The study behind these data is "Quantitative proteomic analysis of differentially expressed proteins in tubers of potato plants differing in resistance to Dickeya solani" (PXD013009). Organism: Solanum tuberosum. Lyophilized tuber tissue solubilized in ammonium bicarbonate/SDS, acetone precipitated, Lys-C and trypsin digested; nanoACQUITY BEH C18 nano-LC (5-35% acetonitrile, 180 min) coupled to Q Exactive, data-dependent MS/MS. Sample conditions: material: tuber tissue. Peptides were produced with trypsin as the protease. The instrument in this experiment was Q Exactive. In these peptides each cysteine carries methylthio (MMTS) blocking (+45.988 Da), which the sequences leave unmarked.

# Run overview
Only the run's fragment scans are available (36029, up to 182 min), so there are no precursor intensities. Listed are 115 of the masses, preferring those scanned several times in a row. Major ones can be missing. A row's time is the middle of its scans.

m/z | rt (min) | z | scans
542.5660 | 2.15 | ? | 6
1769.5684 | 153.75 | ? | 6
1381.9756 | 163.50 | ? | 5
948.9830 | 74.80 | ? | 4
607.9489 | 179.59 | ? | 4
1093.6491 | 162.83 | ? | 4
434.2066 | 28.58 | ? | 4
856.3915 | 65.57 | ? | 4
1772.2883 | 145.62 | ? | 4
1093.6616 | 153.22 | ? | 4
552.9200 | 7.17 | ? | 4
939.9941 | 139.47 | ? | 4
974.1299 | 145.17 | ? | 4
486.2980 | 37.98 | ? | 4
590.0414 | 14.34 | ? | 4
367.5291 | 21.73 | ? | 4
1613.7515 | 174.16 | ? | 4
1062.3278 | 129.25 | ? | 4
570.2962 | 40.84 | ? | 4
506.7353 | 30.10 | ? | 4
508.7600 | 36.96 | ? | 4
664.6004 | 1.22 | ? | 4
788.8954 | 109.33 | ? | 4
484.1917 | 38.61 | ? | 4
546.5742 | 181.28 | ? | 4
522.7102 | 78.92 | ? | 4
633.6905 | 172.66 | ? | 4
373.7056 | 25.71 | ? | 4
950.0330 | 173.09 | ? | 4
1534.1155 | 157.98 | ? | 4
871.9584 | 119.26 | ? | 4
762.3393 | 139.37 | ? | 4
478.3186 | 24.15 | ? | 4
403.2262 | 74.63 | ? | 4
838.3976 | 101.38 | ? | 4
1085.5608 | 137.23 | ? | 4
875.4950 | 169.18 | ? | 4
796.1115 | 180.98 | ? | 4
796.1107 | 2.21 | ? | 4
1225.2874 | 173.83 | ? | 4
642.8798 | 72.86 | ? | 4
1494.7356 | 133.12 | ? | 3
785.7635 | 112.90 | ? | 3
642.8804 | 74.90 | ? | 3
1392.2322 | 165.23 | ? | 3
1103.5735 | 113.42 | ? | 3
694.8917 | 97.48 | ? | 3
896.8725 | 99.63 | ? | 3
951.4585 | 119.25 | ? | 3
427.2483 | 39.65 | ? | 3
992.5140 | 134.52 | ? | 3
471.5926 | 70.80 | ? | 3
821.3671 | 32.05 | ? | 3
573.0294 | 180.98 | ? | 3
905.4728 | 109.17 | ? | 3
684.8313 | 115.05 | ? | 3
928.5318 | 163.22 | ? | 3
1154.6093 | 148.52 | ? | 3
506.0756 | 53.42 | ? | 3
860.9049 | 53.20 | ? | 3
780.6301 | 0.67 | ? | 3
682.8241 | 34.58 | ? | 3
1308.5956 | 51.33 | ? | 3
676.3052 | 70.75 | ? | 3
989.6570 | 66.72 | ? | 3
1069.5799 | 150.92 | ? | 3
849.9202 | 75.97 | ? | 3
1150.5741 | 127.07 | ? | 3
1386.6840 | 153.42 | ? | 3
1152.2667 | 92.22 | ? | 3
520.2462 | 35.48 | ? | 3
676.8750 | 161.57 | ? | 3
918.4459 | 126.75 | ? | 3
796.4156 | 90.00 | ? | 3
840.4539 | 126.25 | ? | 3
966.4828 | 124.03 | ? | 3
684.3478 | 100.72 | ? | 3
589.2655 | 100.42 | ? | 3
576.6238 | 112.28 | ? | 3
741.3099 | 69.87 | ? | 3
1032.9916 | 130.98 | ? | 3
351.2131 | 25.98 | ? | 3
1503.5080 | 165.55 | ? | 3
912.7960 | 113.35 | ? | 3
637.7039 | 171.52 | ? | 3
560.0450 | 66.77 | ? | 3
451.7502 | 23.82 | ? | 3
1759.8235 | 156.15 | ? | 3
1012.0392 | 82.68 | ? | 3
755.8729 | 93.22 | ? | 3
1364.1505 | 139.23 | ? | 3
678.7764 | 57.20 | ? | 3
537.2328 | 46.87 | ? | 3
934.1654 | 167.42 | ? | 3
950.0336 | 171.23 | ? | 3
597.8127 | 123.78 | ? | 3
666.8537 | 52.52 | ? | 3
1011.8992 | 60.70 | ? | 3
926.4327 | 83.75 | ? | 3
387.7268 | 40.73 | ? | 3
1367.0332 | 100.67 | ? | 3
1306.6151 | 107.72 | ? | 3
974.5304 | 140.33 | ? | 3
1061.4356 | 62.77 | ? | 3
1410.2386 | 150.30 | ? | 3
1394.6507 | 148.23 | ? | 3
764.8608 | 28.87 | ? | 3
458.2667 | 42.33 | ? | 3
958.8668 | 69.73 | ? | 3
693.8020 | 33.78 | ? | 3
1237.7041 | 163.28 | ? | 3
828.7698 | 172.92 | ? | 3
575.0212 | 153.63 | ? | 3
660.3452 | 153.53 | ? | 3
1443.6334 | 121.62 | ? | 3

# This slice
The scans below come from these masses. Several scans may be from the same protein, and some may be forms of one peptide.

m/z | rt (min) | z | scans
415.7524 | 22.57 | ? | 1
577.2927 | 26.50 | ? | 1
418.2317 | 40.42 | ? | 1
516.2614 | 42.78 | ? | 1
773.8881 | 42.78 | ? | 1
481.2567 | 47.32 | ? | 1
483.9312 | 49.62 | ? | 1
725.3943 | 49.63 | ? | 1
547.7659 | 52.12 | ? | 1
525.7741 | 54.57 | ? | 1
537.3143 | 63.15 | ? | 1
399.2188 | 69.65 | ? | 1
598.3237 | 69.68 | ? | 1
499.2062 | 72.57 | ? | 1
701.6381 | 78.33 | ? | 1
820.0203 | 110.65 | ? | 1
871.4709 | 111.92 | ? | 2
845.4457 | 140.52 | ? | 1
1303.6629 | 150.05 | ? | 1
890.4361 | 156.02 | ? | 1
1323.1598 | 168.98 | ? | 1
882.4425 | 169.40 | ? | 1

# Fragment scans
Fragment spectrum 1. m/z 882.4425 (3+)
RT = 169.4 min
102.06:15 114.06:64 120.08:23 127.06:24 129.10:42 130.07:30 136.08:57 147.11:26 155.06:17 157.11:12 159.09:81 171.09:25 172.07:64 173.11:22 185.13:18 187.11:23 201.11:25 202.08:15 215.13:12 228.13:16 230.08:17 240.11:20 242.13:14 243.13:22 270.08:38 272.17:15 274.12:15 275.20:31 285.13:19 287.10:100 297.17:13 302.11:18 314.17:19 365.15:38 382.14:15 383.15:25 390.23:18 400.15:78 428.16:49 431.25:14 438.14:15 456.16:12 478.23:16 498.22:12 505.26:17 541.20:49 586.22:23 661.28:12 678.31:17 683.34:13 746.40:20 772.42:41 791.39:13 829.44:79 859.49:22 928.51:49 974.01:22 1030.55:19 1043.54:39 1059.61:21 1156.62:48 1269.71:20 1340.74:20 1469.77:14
Peak identities:
* 390.23 = y3
* 772.42 = y7
* 829.44 = y8
* 928.51 = y9
* 1043.54 = y10
* 1156.62 = y11
* 1269.71 = y12
* 1340.74 = y13
* 1469.77 = y14
* 974.01 = y18^2+
* 1030.55 = y19^2+
* 114.06 = b1
* 400.15 = b4
* 586.22 = b5
* 187.11 = y3-NH3^2+
* 382.14 = b4-H2O
* 172.07 = int(GN)
* 185.13 = int(AI)
* 202.08 = int(NS)
* 228.13 = int(IN)
* 274.12 = int(DW-CO)
* 287.10 = int(GND)
* 302.11 = int(DW)
* 314.17 = int(LEA)
* 478.23 = int(INSY)
* 498.22 = int(PGLDD)
* 102.06 = imm. E
* 136.08 = imm. Y
* 159.09 = imm. W
Possible sequences: {"[+42.0106]-AGNDWINSYLEAILDVGPGLDDKK": "99%"}

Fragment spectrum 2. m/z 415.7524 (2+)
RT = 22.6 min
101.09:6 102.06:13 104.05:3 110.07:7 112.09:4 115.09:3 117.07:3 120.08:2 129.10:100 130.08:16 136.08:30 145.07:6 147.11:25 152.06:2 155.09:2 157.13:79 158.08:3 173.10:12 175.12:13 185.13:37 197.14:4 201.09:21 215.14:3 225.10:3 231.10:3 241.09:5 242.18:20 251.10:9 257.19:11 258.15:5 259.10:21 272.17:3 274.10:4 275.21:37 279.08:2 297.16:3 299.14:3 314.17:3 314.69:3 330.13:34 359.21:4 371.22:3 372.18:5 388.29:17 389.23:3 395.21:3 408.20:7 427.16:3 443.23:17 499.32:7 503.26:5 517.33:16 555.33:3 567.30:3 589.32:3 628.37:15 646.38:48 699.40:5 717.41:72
Peak identities:
* 147.11 = y1
* 275.21 = y2
* 388.29 = y3
* 517.33 = y4
* 646.38 = y5
* 717.41 = y6
* 359.21 = y6^2+
* 185.13 = b2
* 314.17 = b3
* 129.10 = y1-H2O
* 499.32 = y4-H2O
* 628.37 = y5-H2O
* 314.69 = y5-H2O^2+
* 699.40 = y6-H2O
* 157.13 = a2
* 242.18 = int(IK)
* 330.13 = int(AEE)
* 372.18 = int(EEI)
Possible sequences: {"LAEEIKK": "98%"}

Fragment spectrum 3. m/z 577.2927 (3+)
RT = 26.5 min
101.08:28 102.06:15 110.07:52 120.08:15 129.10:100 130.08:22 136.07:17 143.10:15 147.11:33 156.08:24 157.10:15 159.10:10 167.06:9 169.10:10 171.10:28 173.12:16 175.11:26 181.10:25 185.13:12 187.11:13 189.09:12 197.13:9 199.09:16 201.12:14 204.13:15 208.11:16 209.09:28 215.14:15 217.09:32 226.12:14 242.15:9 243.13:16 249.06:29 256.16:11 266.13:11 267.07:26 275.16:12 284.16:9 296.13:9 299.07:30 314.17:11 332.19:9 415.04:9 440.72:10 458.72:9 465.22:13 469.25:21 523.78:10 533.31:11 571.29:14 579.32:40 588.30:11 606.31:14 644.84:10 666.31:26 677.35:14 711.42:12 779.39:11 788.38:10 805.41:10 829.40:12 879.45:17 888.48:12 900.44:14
Peak identities:
* 204.13 = y2
* 332.19 = y3
* 469.25 = y4
* 606.31 = y5
* 677.35 = y6
* 805.41 = y7
* 523.78 = y9^2+
* 588.30 = y10^2+
* 644.84 = y11^2+
* 226.12 = b2
* 129.10 = y1-H2O
* 187.11 = y2-NH3
* 788.38 = y7-NH3
* 458.72 = y8-NH3^2+
* 208.11 = b2-H2O
* 209.09 = b2-NH3
* 666.31 = b6-H2O
* 779.39 = b7-H2O
* 571.29 = parent-H2O^3+
* 465.22 = int(QQAH)
* 102.06 = imm. E
* 110.07 = imm. H
Possible sequences: {"QPSELELQQAHHQGK": "99%"}

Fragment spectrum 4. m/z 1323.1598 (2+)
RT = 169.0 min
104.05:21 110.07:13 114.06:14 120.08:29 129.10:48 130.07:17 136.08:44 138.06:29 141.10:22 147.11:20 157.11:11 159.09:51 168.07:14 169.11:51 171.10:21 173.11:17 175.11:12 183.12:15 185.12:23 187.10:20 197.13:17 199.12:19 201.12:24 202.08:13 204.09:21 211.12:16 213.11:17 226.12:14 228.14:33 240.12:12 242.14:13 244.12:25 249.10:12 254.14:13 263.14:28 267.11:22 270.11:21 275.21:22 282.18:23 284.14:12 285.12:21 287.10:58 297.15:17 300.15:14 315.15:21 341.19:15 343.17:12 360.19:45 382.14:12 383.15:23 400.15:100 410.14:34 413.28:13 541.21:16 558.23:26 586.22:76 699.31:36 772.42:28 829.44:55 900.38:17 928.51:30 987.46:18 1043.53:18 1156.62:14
Same neutral mass as scan 1, at another charge and at about the same time. Shared peaks include that scan's b1, b4, b5, y7, y8, y9, y10 and y11.
Peak identities:
* 275.21 = y2
* 772.42 = y7
* 829.44 = y8
* 928.51 = y9
* 1043.53 = y10
* 1156.62 = y11
* 114.06 = b1
* 285.12 = b3
* 400.15 = b4
* 586.22 = b5
* 699.31 = b6
* 900.38 = b8
* 267.11 = b3-H2O
* 382.14 = b4-H2O
* 558.23 = a5
* 287.10 = int(GND)
* 136.08 = imm. Y
* 159.09 = imm. W
Possible sequences: {"[+42.0106]-AGNDWINSYLEAILDVGPGLDDKK": "99%"}

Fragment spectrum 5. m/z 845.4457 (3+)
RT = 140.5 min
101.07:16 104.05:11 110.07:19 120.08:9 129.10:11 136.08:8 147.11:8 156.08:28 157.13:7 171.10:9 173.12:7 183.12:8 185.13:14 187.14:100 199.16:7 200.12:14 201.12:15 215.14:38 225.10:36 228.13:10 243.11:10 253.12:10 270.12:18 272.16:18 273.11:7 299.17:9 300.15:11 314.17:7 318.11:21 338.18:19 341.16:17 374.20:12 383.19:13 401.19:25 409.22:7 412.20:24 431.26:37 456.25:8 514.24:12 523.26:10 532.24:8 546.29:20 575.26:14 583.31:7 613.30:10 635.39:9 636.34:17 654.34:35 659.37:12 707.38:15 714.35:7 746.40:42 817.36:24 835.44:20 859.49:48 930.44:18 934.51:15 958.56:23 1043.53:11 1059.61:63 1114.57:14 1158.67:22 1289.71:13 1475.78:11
Peak identities:
* 156.08 = y1
* 270.12 = y2
* 341.16 = y3
* 412.20 = y4
* 575.26 = y5
* 817.36 = y7
* 930.44 = y8
* 1043.53 = y9
* 1114.57 = y10
* 225.10 = b2
* 338.18 = b3
* 409.22 = b4
* 523.26 = b5
* 636.34 = b6
* 707.38 = b7
* 835.44 = b8
* 934.51 = b9
* 654.34 = b13^2+
* 746.40 = b15^2+
* 859.49 = b17^2+
* 243.11 = int(NQ)
* 299.17 = int(IAN)
* 110.07 = imm. H
* 136.08 = imm. Y
Possible sequences: {"SHIANLAQVTSNALALINQYAANH": "99%"}

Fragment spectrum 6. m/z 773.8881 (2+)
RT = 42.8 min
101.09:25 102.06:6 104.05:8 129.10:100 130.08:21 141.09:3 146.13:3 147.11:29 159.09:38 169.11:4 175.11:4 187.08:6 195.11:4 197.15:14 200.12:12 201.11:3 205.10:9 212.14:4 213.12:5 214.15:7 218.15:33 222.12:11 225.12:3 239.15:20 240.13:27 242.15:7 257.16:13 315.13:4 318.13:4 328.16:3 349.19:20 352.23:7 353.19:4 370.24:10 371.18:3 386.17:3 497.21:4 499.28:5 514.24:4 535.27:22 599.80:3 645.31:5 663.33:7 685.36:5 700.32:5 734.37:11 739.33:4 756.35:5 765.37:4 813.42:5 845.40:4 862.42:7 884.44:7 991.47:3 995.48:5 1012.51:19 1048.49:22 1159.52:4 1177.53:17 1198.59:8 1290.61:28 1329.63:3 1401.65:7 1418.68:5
Peak identities:
* 147.11 = y1
* 218.15 = y2
* 349.19 = y3
* 535.27 = y4
* 663.33 = y5
* 734.37 = y6
* 862.42 = y7
* 991.47 = y8
* 1048.49 = y9
* 1177.53 = y10
* 1290.61 = y11
* 1418.68 = y12
* 257.16 = b2
* 370.24 = b3
* 685.36 = b6
* 813.42 = b7
* 884.44 = b8
* 1012.51 = b9
* 1198.59 = b10
* 599.80 = b10^2+
* 1329.63 = b11
* 129.10 = y1-H2O
* 845.40 = y7-NH3
* 1159.52 = y10-H2O
* 1401.65 = y12-NH3
* 239.15 = b2-H2O
* 240.13 = b2-NH3
* 352.23 = b3-H2O
* 995.48 = b9-NH3
* 765.37 = parent-NH3^2+
* 214.15 = int(QL-CO)
* 242.15 = int(QL)
* 315.13 = int(GEQ)
* 328.16 = int(QAQ)
* 514.24 = int(QAQW)
* 104.05 = imm. M
* 159.09 = imm. W
Possible sequences: {"KQLEGEQAQWMAK": "99%"}

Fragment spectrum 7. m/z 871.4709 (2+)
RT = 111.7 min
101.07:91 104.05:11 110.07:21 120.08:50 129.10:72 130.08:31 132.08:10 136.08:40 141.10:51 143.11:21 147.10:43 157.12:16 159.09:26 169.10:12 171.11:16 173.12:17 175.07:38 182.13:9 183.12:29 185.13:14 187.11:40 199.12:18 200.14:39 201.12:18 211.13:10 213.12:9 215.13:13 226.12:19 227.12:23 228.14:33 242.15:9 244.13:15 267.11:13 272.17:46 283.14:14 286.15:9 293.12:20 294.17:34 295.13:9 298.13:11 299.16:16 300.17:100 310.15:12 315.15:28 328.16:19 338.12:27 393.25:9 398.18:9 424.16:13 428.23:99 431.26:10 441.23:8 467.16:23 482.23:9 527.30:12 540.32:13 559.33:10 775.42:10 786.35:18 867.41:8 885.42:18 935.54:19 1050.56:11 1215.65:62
Peak identities:
* 775.42 = y7
* 1215.65 = y11
* 300.17 = b2
* 428.23 = b3
* 527.30 = b4
* 272.17 = a2
* 441.23 = int(PETL)
* 159.09 = imm. W
Possible sequences: {"LWQVPETLSEEVLAK": "90%"}

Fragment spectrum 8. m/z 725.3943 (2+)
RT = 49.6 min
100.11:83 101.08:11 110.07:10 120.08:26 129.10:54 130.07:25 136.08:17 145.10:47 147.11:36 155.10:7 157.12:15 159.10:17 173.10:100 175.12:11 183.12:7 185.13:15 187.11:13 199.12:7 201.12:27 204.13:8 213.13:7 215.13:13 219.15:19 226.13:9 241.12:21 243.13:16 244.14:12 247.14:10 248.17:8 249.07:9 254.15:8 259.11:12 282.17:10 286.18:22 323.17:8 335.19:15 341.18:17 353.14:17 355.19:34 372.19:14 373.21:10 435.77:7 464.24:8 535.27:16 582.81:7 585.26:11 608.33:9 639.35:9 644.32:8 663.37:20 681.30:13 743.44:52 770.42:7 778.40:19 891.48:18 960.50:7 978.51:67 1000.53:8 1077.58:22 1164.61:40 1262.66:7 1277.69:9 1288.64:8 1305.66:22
Peak identities:
* 335.19 = y3
* 464.24 = y4
* 535.27 = y5
* 663.37 = y6
* 778.40 = y7
* 891.48 = y8
* 978.51 = y9
* 1077.58 = y10
* 1164.61 = y11
* 582.81 = y11^2+
* 1277.69 = y12
* 639.35 = y12^2+
* 286.18 = b3
* 129.10 = y1-H2O
* 960.50 = y9-H2O
* 145.10 = a2
Possible sequences: {"TALSVSLDKAESTK": "99%"}

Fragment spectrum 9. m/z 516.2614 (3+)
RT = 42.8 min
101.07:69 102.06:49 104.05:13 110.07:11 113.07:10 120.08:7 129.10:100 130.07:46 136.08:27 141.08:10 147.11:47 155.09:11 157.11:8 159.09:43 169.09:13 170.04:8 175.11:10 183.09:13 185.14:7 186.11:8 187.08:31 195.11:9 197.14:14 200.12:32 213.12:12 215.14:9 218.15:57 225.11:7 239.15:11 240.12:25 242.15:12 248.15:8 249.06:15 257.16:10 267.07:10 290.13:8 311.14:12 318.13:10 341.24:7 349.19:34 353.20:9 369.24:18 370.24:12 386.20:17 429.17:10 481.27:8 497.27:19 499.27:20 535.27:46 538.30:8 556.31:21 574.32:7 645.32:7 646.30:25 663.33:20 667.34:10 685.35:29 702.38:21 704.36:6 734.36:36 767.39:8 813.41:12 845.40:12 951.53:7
Same neutral mass as scan 6, at another charge and at about the same time. Shared peaks include scan 6's b6, b7, y1, y2, y3, y4, y5 and y6.
Peak identities:
* 147.11 = y1
* 218.15 = y2
* 349.19 = y3
* 535.27 = y4
* 663.33 = y5
* 734.36 = y6
* 257.16 = b2
* 370.24 = b3
* 556.31 = b5
* 685.35 = b6
* 813.41 = b7
* 646.30 = y5-NH3
* 845.40 = y7-NH3
* 239.15 = b2-H2O
* 481.27 = b4-H2O
* 538.30 = b5-H2O
* 667.34 = b6-H2O
* 102.06 = imm. E
* 104.05 = imm. M
* 159.09 = imm. W
Possible sequences: {"KQLEGEQAQWMAK": "99%"}

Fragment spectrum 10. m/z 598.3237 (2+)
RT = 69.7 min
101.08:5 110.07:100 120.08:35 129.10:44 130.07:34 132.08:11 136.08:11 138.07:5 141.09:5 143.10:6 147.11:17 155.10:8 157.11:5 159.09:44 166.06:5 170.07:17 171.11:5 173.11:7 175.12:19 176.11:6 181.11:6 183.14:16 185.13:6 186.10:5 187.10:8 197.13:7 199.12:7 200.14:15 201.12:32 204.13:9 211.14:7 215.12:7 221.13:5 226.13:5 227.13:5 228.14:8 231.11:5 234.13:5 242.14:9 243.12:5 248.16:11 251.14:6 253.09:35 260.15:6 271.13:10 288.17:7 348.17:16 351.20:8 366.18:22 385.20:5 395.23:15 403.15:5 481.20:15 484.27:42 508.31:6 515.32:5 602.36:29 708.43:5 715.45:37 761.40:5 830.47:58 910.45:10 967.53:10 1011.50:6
Peak identities:
* 175.12 = y1
* 602.36 = y5
* 715.45 = y6
* 830.47 = y7
* 967.53 = y8
* 484.27 = y8^2+
* 366.18 = b3
* 481.20 = b4
* 157.11 = y1-H2O
* 348.17 = b3-H2O
* 201.12 = a2
* 253.09 = int(HD)
* 110.07 = imm. H
Possible sequences: {"DIHDISLNLR": "99%"}

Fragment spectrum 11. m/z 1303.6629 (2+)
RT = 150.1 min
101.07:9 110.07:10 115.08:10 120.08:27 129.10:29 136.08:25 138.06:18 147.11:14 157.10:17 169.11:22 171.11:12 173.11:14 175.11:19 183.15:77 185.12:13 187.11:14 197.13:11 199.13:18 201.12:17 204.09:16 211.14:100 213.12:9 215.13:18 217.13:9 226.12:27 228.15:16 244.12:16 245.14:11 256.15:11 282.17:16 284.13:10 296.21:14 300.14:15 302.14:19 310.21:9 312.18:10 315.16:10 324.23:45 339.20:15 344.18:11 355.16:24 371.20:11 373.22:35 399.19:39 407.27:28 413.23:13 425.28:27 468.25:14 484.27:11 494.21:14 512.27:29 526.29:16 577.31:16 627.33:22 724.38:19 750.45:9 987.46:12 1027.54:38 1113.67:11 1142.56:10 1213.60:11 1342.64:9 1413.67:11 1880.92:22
Peak identities:
* 373.22 = y3
* 577.31 = y5
* 724.38 = y6
* 1027.54 = y9
* 1142.56 = y10
* 1213.60 = y11
* 1342.64 = y12
* 1413.67 = y13
* 1880.92 = y17
* 302.14 = b3
* 399.19 = b4
* 512.27 = b5
* 371.20 = a4
* 484.27 = a5
* 324.23 = int(PII)
* 355.16 = int(PQE)
* 425.28 = int(PIIT)
* 468.25 = int(PQEL)
* 101.07 = imm. Q
* 120.08 = imm. F
Possible sequences: {"SDVPIITPQELAEADGFVFGFPTR": "99%"}

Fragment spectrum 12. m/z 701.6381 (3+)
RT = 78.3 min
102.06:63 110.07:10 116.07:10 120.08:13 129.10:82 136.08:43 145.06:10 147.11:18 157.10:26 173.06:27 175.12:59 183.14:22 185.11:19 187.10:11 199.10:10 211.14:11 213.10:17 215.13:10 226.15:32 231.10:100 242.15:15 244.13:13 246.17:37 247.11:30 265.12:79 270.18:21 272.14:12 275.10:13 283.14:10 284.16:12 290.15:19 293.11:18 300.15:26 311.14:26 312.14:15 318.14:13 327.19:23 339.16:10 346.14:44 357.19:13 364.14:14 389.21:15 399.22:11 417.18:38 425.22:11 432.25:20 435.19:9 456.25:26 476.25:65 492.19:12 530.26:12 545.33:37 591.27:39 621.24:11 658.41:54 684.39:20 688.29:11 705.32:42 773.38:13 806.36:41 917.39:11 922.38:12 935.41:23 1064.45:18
Peak identities:
* 175.12 = y1
* 290.15 = y2
* 389.21 = y3
* 476.25 = y4
* 591.27 = y5
* 705.32 = y6
* 806.36 = y7
* 935.41 = y8
* 1064.45 = y9
* 293.11 = b2
* 435.19 = b4
* 272.14 = y2-H2O
* 688.29 = y6-NH3
* 917.39 = y8-H2O
* 275.10 = b2-H2O
* 346.14 = b3-H2O
* 417.18 = b4-H2O
* 530.26 = b5-H2O
* 773.38 = b7-H2O
* 922.38 = b8-H2O
* 102.06 = a1
* 265.12 = a2
* 231.10 = int(ET)
* 244.13 = int(KD)
* 492.19 = int(KDCV)
* 136.08 = imm. Y
Possible sequences: {"EYAAIKDCVEETNDSVDR": "99%"}

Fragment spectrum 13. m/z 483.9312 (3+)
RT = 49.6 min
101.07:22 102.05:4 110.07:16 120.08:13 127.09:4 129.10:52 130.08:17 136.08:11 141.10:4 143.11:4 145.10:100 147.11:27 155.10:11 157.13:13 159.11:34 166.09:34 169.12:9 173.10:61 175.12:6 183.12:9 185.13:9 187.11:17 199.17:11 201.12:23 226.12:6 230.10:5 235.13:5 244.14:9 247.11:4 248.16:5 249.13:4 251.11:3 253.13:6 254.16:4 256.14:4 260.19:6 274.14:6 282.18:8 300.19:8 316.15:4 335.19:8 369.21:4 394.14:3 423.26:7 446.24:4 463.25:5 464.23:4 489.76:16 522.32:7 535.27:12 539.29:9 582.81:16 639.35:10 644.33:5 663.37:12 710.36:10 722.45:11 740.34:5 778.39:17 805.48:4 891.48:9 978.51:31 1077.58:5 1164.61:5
The same neutral mass as scan 8, at another charge and at about the same time. The peaks in common include scan 8's y6, y7, y8, y9, y10, y11, y11^2+ and y12^2+.
Peak identities:
* 147.11 = y1
* 248.16 = y2
* 335.19 = y3
* 535.27 = y5
* 663.37 = y6
* 778.39 = y7
* 891.48 = y8
* 446.24 = y8^2+
* 978.51 = y9
* 489.76 = y9^2+
* 1077.58 = y10
* 539.29 = y10^2+
* 1164.61 = y11
* 582.81 = y11^2+
* 639.35 = y12^2+
* 129.10 = y1-H2O
* 145.10 = a2
* 316.15 = int(SLD)
Possible sequences: {"TALSVSLDKAESTK": "99%"}

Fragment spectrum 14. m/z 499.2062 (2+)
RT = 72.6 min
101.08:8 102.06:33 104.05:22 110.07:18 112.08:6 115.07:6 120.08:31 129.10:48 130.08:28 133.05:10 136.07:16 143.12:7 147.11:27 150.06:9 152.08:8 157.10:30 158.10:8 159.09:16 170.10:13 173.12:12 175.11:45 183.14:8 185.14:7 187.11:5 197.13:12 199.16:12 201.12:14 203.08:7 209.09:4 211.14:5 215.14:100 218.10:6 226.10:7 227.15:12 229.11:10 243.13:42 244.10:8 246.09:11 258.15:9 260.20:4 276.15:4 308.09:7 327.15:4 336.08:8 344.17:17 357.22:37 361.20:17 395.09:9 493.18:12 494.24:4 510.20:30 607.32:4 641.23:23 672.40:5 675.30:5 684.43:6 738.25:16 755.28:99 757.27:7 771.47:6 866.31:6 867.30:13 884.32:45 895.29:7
Peak identities:
* 361.20 = y2
* 510.20 = y3
* 641.23 = y4
* 755.28 = y5
* 884.32 = y6
* 243.13 = b2
* 344.17 = y2-NH3
* 738.25 = y5-NH3
* 866.31 = y6-H2O
* 867.30 = y6-NH3
* 215.14 = a2
* 246.09 = int(NM)
* 336.08 = int(CW)
* 104.05 = imm. M
* 159.09 = imm. W
Possible sequences: {"LENMCWR": "99%"}

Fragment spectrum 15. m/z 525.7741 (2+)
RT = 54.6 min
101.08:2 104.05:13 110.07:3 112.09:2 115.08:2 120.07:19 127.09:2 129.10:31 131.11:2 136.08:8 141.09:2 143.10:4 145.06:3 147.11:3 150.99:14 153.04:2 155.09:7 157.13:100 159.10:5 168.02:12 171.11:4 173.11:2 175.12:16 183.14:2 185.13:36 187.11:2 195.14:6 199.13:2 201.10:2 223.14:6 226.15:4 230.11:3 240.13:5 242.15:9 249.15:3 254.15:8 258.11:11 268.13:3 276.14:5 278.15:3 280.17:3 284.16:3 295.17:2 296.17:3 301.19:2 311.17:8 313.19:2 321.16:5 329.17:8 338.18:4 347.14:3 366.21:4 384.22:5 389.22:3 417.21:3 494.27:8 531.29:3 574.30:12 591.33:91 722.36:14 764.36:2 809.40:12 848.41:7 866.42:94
Peak identities:
* 175.12 = y1
* 338.18 = y2
* 494.27 = y4
* 591.33 = y5
* 296.17 = y5^2+
* 722.36 = y6
* 809.40 = y7
* 866.42 = y8
* 185.13 = b2
* 242.15 = b3
* 321.16 = y2-NH3
* 574.30 = y5-NH3
* 848.41 = y8-H2O
* 311.17 = b4-H2O
* 157.13 = a2
* 145.06 = int(GS)
* 254.15 = int(PGV)
* 417.21 = int(PGVY)
* 104.05 = imm. M
* 112.09 = imm. R-NH3
* 136.08 = imm. Y
Possible sequences: {"ALGSMPGVYR": "99%"}

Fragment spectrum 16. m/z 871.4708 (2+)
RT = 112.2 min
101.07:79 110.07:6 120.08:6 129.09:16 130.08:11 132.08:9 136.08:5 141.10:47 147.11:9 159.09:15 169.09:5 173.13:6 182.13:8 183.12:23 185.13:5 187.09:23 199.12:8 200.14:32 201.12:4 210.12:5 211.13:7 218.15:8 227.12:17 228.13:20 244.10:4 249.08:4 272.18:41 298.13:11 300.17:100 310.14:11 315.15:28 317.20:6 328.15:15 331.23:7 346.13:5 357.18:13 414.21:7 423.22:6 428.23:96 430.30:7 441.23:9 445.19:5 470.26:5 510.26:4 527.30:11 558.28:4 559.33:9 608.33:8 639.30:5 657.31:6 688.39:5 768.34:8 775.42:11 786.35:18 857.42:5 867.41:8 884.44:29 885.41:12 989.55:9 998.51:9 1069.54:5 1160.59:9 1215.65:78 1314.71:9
The same precursor as scan 7. Shared peaks include that scan's b2, b3, b4, y7 and y11.
Peak identities:
* 147.11 = y1
* 218.15 = y2
* 331.23 = y3
* 430.30 = y4
* 688.39 = y6
* 775.42 = y7
* 989.55 = y9
* 1215.65 = y11
* 608.33 = y11^2+
* 1314.71 = y12
* 300.17 = b2
* 428.23 = b3
* 527.30 = b4
* 200.14 = y2-H2O
* 272.18 = a2
* 228.13 = int(QV)
* 310.14 = int(PET-H2O)
* 315.15 = int(WQ)
* 328.15 = int(PET)
* 346.13 = int(SEE)
* 414.21 = int(WQV)
* 441.23 = int(PETL)
* 445.19 = int(SEEV)
* 657.31 = int(PETLSE)
* 101.07 = imm. Q
* 159.09 = imm. W
Possible sequences: {"LWQVPETLSEEVLAK": "99%"}

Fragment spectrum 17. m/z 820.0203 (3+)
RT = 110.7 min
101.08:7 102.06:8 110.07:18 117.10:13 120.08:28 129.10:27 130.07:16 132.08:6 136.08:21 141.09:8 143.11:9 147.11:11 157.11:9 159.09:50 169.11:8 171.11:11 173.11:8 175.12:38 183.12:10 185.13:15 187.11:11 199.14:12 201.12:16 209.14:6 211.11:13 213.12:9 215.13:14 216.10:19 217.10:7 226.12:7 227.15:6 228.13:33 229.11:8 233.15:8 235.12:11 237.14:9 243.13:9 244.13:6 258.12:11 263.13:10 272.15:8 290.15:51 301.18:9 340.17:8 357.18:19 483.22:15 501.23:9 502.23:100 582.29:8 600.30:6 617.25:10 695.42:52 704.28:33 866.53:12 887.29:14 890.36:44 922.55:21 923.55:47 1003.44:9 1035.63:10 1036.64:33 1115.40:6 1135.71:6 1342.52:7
Peak identities:
* 175.12 = y1
* 290.15 = y2
* 502.23 = y4
* 617.25 = y5
* 704.28 = y6
* 890.36 = y7
* 1003.44 = y8
* 228.13 = b2
* 357.18 = b3
* 1342.52 = b12
* 110.07 = imm. H
* 159.09 = imm. W
Possible sequences: {"VQEVPHEGAMCDLLWSDPDDR": "99%"}

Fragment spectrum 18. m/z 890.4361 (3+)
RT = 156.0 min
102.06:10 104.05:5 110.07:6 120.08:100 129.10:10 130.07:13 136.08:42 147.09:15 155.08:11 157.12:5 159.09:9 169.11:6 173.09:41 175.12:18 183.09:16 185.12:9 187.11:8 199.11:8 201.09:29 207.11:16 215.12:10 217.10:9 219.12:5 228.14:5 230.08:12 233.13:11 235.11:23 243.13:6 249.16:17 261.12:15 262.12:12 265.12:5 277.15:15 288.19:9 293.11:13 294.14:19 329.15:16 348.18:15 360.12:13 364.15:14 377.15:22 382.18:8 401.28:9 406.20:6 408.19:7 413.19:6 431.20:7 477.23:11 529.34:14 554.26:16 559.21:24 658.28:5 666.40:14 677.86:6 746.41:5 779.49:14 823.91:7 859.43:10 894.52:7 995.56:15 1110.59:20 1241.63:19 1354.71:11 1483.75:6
Peak identities:
* 666.40 = y5
* 779.49 = y6
* 894.52 = y7
* 995.56 = y8
* 1110.59 = y9
* 1241.63 = y10
* 1354.71 = y11
* 677.86 = y11^2+
* 1483.75 = y12
* 823.91 = y13^2+
* 859.43 = y14^2+
* 559.21 = b5-H2O
* 658.28 = b6-H2O
* 102.06 = a1
* 173.09 = a2
* 262.12 = int(FN)
* 265.12 = int(YE-CO)
* 293.11 = int(YE)
* 329.15 = int(NDV)
* 364.15 = int(AYE)
* 406.20 = int(YEL)
* 477.23 = int(IAYE)
* 104.05 = imm. M
* 110.07 = imm. H
* 120.08 = imm. F
* 136.08 = imm. Y
Possible sequences: {"EAFNDVYIAYELMDTDLHQIIR": "99%"}

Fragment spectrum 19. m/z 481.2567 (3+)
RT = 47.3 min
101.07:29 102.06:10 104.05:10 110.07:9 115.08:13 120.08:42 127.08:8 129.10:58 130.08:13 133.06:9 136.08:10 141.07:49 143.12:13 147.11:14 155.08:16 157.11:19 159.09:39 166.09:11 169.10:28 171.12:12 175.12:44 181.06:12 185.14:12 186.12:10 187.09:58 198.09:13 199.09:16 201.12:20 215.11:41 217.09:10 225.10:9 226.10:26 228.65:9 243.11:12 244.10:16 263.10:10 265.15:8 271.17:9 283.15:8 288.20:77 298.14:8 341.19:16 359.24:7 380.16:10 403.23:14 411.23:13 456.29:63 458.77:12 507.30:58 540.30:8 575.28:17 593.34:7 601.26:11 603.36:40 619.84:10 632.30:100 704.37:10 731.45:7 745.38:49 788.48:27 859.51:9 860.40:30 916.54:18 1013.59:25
Peak identities:
* 175.12 = y1
* 288.20 = y2
* 359.24 = y3
* 456.29 = y4
* 603.36 = y5
* 731.45 = y6
* 788.48 = y7
* 859.51 = y8
* 916.54 = y9
* 458.77 = y9^2+
* 1013.59 = y10
* 507.30 = y10^2+
* 157.11 = y1-H2O
* 271.17 = y2-NH3
* 619.84 = y12-NH3^2+
* 411.23 = int(PGAGK)
* 120.08 = imm. F
Possible sequences: {"ADQNPGAGKFPAIR": "99%"}

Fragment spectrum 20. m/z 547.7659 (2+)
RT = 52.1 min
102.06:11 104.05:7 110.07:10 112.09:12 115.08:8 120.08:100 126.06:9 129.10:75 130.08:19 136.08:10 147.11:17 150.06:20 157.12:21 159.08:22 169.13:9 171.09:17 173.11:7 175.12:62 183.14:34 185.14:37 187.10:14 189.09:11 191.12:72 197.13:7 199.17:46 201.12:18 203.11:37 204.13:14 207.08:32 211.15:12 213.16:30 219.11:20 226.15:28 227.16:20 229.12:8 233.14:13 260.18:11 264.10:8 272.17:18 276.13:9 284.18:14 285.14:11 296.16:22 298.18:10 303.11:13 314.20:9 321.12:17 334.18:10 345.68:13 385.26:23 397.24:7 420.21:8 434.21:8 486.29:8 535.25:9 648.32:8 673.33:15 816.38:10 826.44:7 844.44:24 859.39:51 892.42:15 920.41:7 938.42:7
Peak identities:
* 175.12 = y1
* 385.26 = y3
* 345.68 = y5^2+
* 219.11 = b2
* 276.13 = b3
* 920.41 = b8
* 673.33 = y5-NH3
* 859.39 = y7-NH3
* 191.12 = a2
* 892.42 = a8
* 102.06 = imm. E
* 112.09 = imm. R-NH3
* 120.08 = imm. F
Possible sequences: {"AFGECRPLR": "95%"}

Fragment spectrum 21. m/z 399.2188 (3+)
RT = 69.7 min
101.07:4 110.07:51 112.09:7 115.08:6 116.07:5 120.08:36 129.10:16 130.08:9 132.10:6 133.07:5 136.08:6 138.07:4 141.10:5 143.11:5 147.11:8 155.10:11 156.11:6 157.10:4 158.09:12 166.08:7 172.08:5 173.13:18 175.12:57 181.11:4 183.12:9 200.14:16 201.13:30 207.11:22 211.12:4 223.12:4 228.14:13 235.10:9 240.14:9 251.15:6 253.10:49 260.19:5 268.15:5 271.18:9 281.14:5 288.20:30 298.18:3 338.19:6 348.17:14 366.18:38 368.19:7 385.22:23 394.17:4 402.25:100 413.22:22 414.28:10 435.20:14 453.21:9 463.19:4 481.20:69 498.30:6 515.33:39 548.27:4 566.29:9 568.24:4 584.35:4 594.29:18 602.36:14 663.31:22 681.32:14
Same neutral mass as scan 10, in a different charge state and at about the same time. Recurring here: scan 10's b3, b4, y1 and y5.
Peak identities:
* 175.12 = y1
* 288.20 = y2
* 402.25 = y3
* 515.33 = y4
* 602.36 = y5
* 366.18 = b3
* 481.20 = b4
* 594.29 = b5
* 681.32 = b6
* 158.09 = y1-NH3
* 271.18 = y2-NH3
* 385.22 = y3-NH3
* 584.35 = y5-H2O
* 348.17 = b3-H2O
* 463.19 = b4-H2O
* 663.31 = b6-H2O
* 201.13 = a2
* 338.19 = a3
* 453.21 = a4
* 566.29 = a5
* 251.15 = int(IH)
* 110.07 = imm. H
* 112.09 = imm. R-NH3
Possible sequences: {"DIHDISLNLR": "99%"}

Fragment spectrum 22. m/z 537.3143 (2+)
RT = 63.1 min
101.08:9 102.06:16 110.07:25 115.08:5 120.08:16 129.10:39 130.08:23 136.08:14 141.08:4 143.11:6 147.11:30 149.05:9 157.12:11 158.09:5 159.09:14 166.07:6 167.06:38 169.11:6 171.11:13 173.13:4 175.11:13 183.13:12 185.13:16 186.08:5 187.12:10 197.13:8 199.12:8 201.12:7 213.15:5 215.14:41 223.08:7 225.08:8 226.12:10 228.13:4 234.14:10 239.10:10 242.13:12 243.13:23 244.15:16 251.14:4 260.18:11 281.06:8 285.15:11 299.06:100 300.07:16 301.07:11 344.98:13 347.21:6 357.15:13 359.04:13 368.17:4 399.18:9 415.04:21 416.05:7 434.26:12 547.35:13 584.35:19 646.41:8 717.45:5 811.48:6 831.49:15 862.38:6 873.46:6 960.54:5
Peak identities:
* 234.14 = y2
* 434.26 = y4
* 547.35 = y5
* 646.41 = y6
* 717.45 = y7
* 831.49 = y8
* 960.54 = y9
* 243.13 = b2
* 215.14 = a2
Possible sequences: {"LENAVLSLSK": "99%"}

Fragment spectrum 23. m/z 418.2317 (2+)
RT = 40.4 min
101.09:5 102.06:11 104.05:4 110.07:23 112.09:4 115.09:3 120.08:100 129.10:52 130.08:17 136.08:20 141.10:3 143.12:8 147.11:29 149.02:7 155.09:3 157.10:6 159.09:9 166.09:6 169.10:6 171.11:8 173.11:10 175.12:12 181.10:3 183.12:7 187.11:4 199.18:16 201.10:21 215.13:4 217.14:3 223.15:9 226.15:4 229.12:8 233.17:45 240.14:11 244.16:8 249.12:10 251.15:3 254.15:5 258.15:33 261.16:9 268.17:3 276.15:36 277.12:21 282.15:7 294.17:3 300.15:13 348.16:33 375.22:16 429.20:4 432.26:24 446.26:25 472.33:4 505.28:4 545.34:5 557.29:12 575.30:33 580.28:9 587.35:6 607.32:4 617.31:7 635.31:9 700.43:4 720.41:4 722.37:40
Peak identities:
* 147.11 = y1
* 276.15 = y2
* 375.22 = y3
* 446.26 = y4
* 575.30 = y5
* 722.37 = y6
* 261.16 = b2
* 129.10 = y1-H2O
* 258.15 = y2-H2O
* 557.29 = y5-H2O
* 233.17 = a2
* 229.12 = int(VE)
* 249.12 = int(FE-CO)
* 277.12 = int(FE)
* 300.15 = int(EAV)
* 348.16 = int(FEA)
* 429.20 = int(EAVE)
* 120.08 = imm. F
Possible sequences: {"IFEAVEK": "99%"}

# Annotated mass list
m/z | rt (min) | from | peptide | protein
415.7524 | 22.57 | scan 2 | LAEEIKK | NAD(P)H dehydrogenase (quinone) (A0ABQ7WDR5)
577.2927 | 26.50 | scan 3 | QPSELELQQAHHQGK | NAD(P)H dehydrogenase (quinone) (A0ABQ7WDR5)
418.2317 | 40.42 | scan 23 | IFEAVEK | SPS
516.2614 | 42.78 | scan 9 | KQLEGEQAQWMAK | SPS
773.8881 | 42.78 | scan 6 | KQLEGEQAQWMAK | SPS
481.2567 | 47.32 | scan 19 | ADQNPGAGKFPAIR | SPS
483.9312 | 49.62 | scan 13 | TALSVSLDKAESTK | Pectinesterase inhibitor domain-containing protein (A0ABQ7WGX0)
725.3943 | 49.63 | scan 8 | TALSVSLDKAESTK | Pectinesterase inhibitor domain-containing protein (A0ABQ7WGX0)
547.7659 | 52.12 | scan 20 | AFGECRPLR | SPS
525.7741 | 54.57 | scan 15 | ALGSMPGVYR | SPS
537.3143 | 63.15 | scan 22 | LENAVLSLSK | SPS
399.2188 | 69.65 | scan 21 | DIHDISLNLR | SPS
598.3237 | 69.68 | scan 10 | DIHDISLNLR | SPS
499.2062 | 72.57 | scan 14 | LENMCWR | SPS
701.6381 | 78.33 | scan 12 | EYAAIKDCVEETNDSVDR | Pectinesterase inhibitor domain-containing protein (A0ABQ7WGX0)
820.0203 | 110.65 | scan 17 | VQEVPHEGAMCDLLWSDPDDR | Serine/threonine-protein phosphatase (A0ABQ7WXW4)
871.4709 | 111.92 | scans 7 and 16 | LWQVPETLSEEVLAK | NAD(P)H dehydrogenase (quinone) (A0ABQ7WDR5)
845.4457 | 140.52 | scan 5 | SHIANLAQVTSNALALINQYAANH | Pectinesterase inhibitor domain-containing protein (A0ABQ7WGX0)
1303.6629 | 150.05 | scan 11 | SDVPIITPQELAEADGFVFGFPTR | NAD(P)H dehydrogenase (quinone) (A0ABQ7WDR5)
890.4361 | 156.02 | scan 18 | EAFNDVYIAYELMDTDLHQIIR | Mitogen-activated protein kinase (A0ABQ7W2Z5)
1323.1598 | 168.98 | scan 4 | [+42.0106]-AGNDWINSYLEAILDVGPGLDDKK | SPS
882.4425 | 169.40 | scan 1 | [+42.0106]-AGNDWINSYLEAILDVGPGLDDKK | SPS

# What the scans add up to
- Scans 1, 4, 6, 9, 10, 14, 15, 19, 20, 21, 22 and 23: 9 peptides of Probable sucrose-phosphate synthase (SPS, Q43845). These scans cover residues 2-25, 75-81, 90-102, 203-212, 494-502, 694-703, 730-739, 754-767 and 792-798 of its 1053 residues.
- Scans 2, 3, 7, 11 and 16: 4 peptides of NAD(P)H dehydrogenase (quinone) (KY290_004656, A0ABQ7WDR5). These scans cover residues 19-25, 37-51, 58-81 and 176-190 of its 203 residues.
- Scans 5, 8, 12 and 13: 3 peptides of Pectinesterase inhibitor domain-containing protein (KY290_006408, A0ABQ7WGX0). These scans cover residues 67-80, 96-113 and 173-196 of its 196 residues.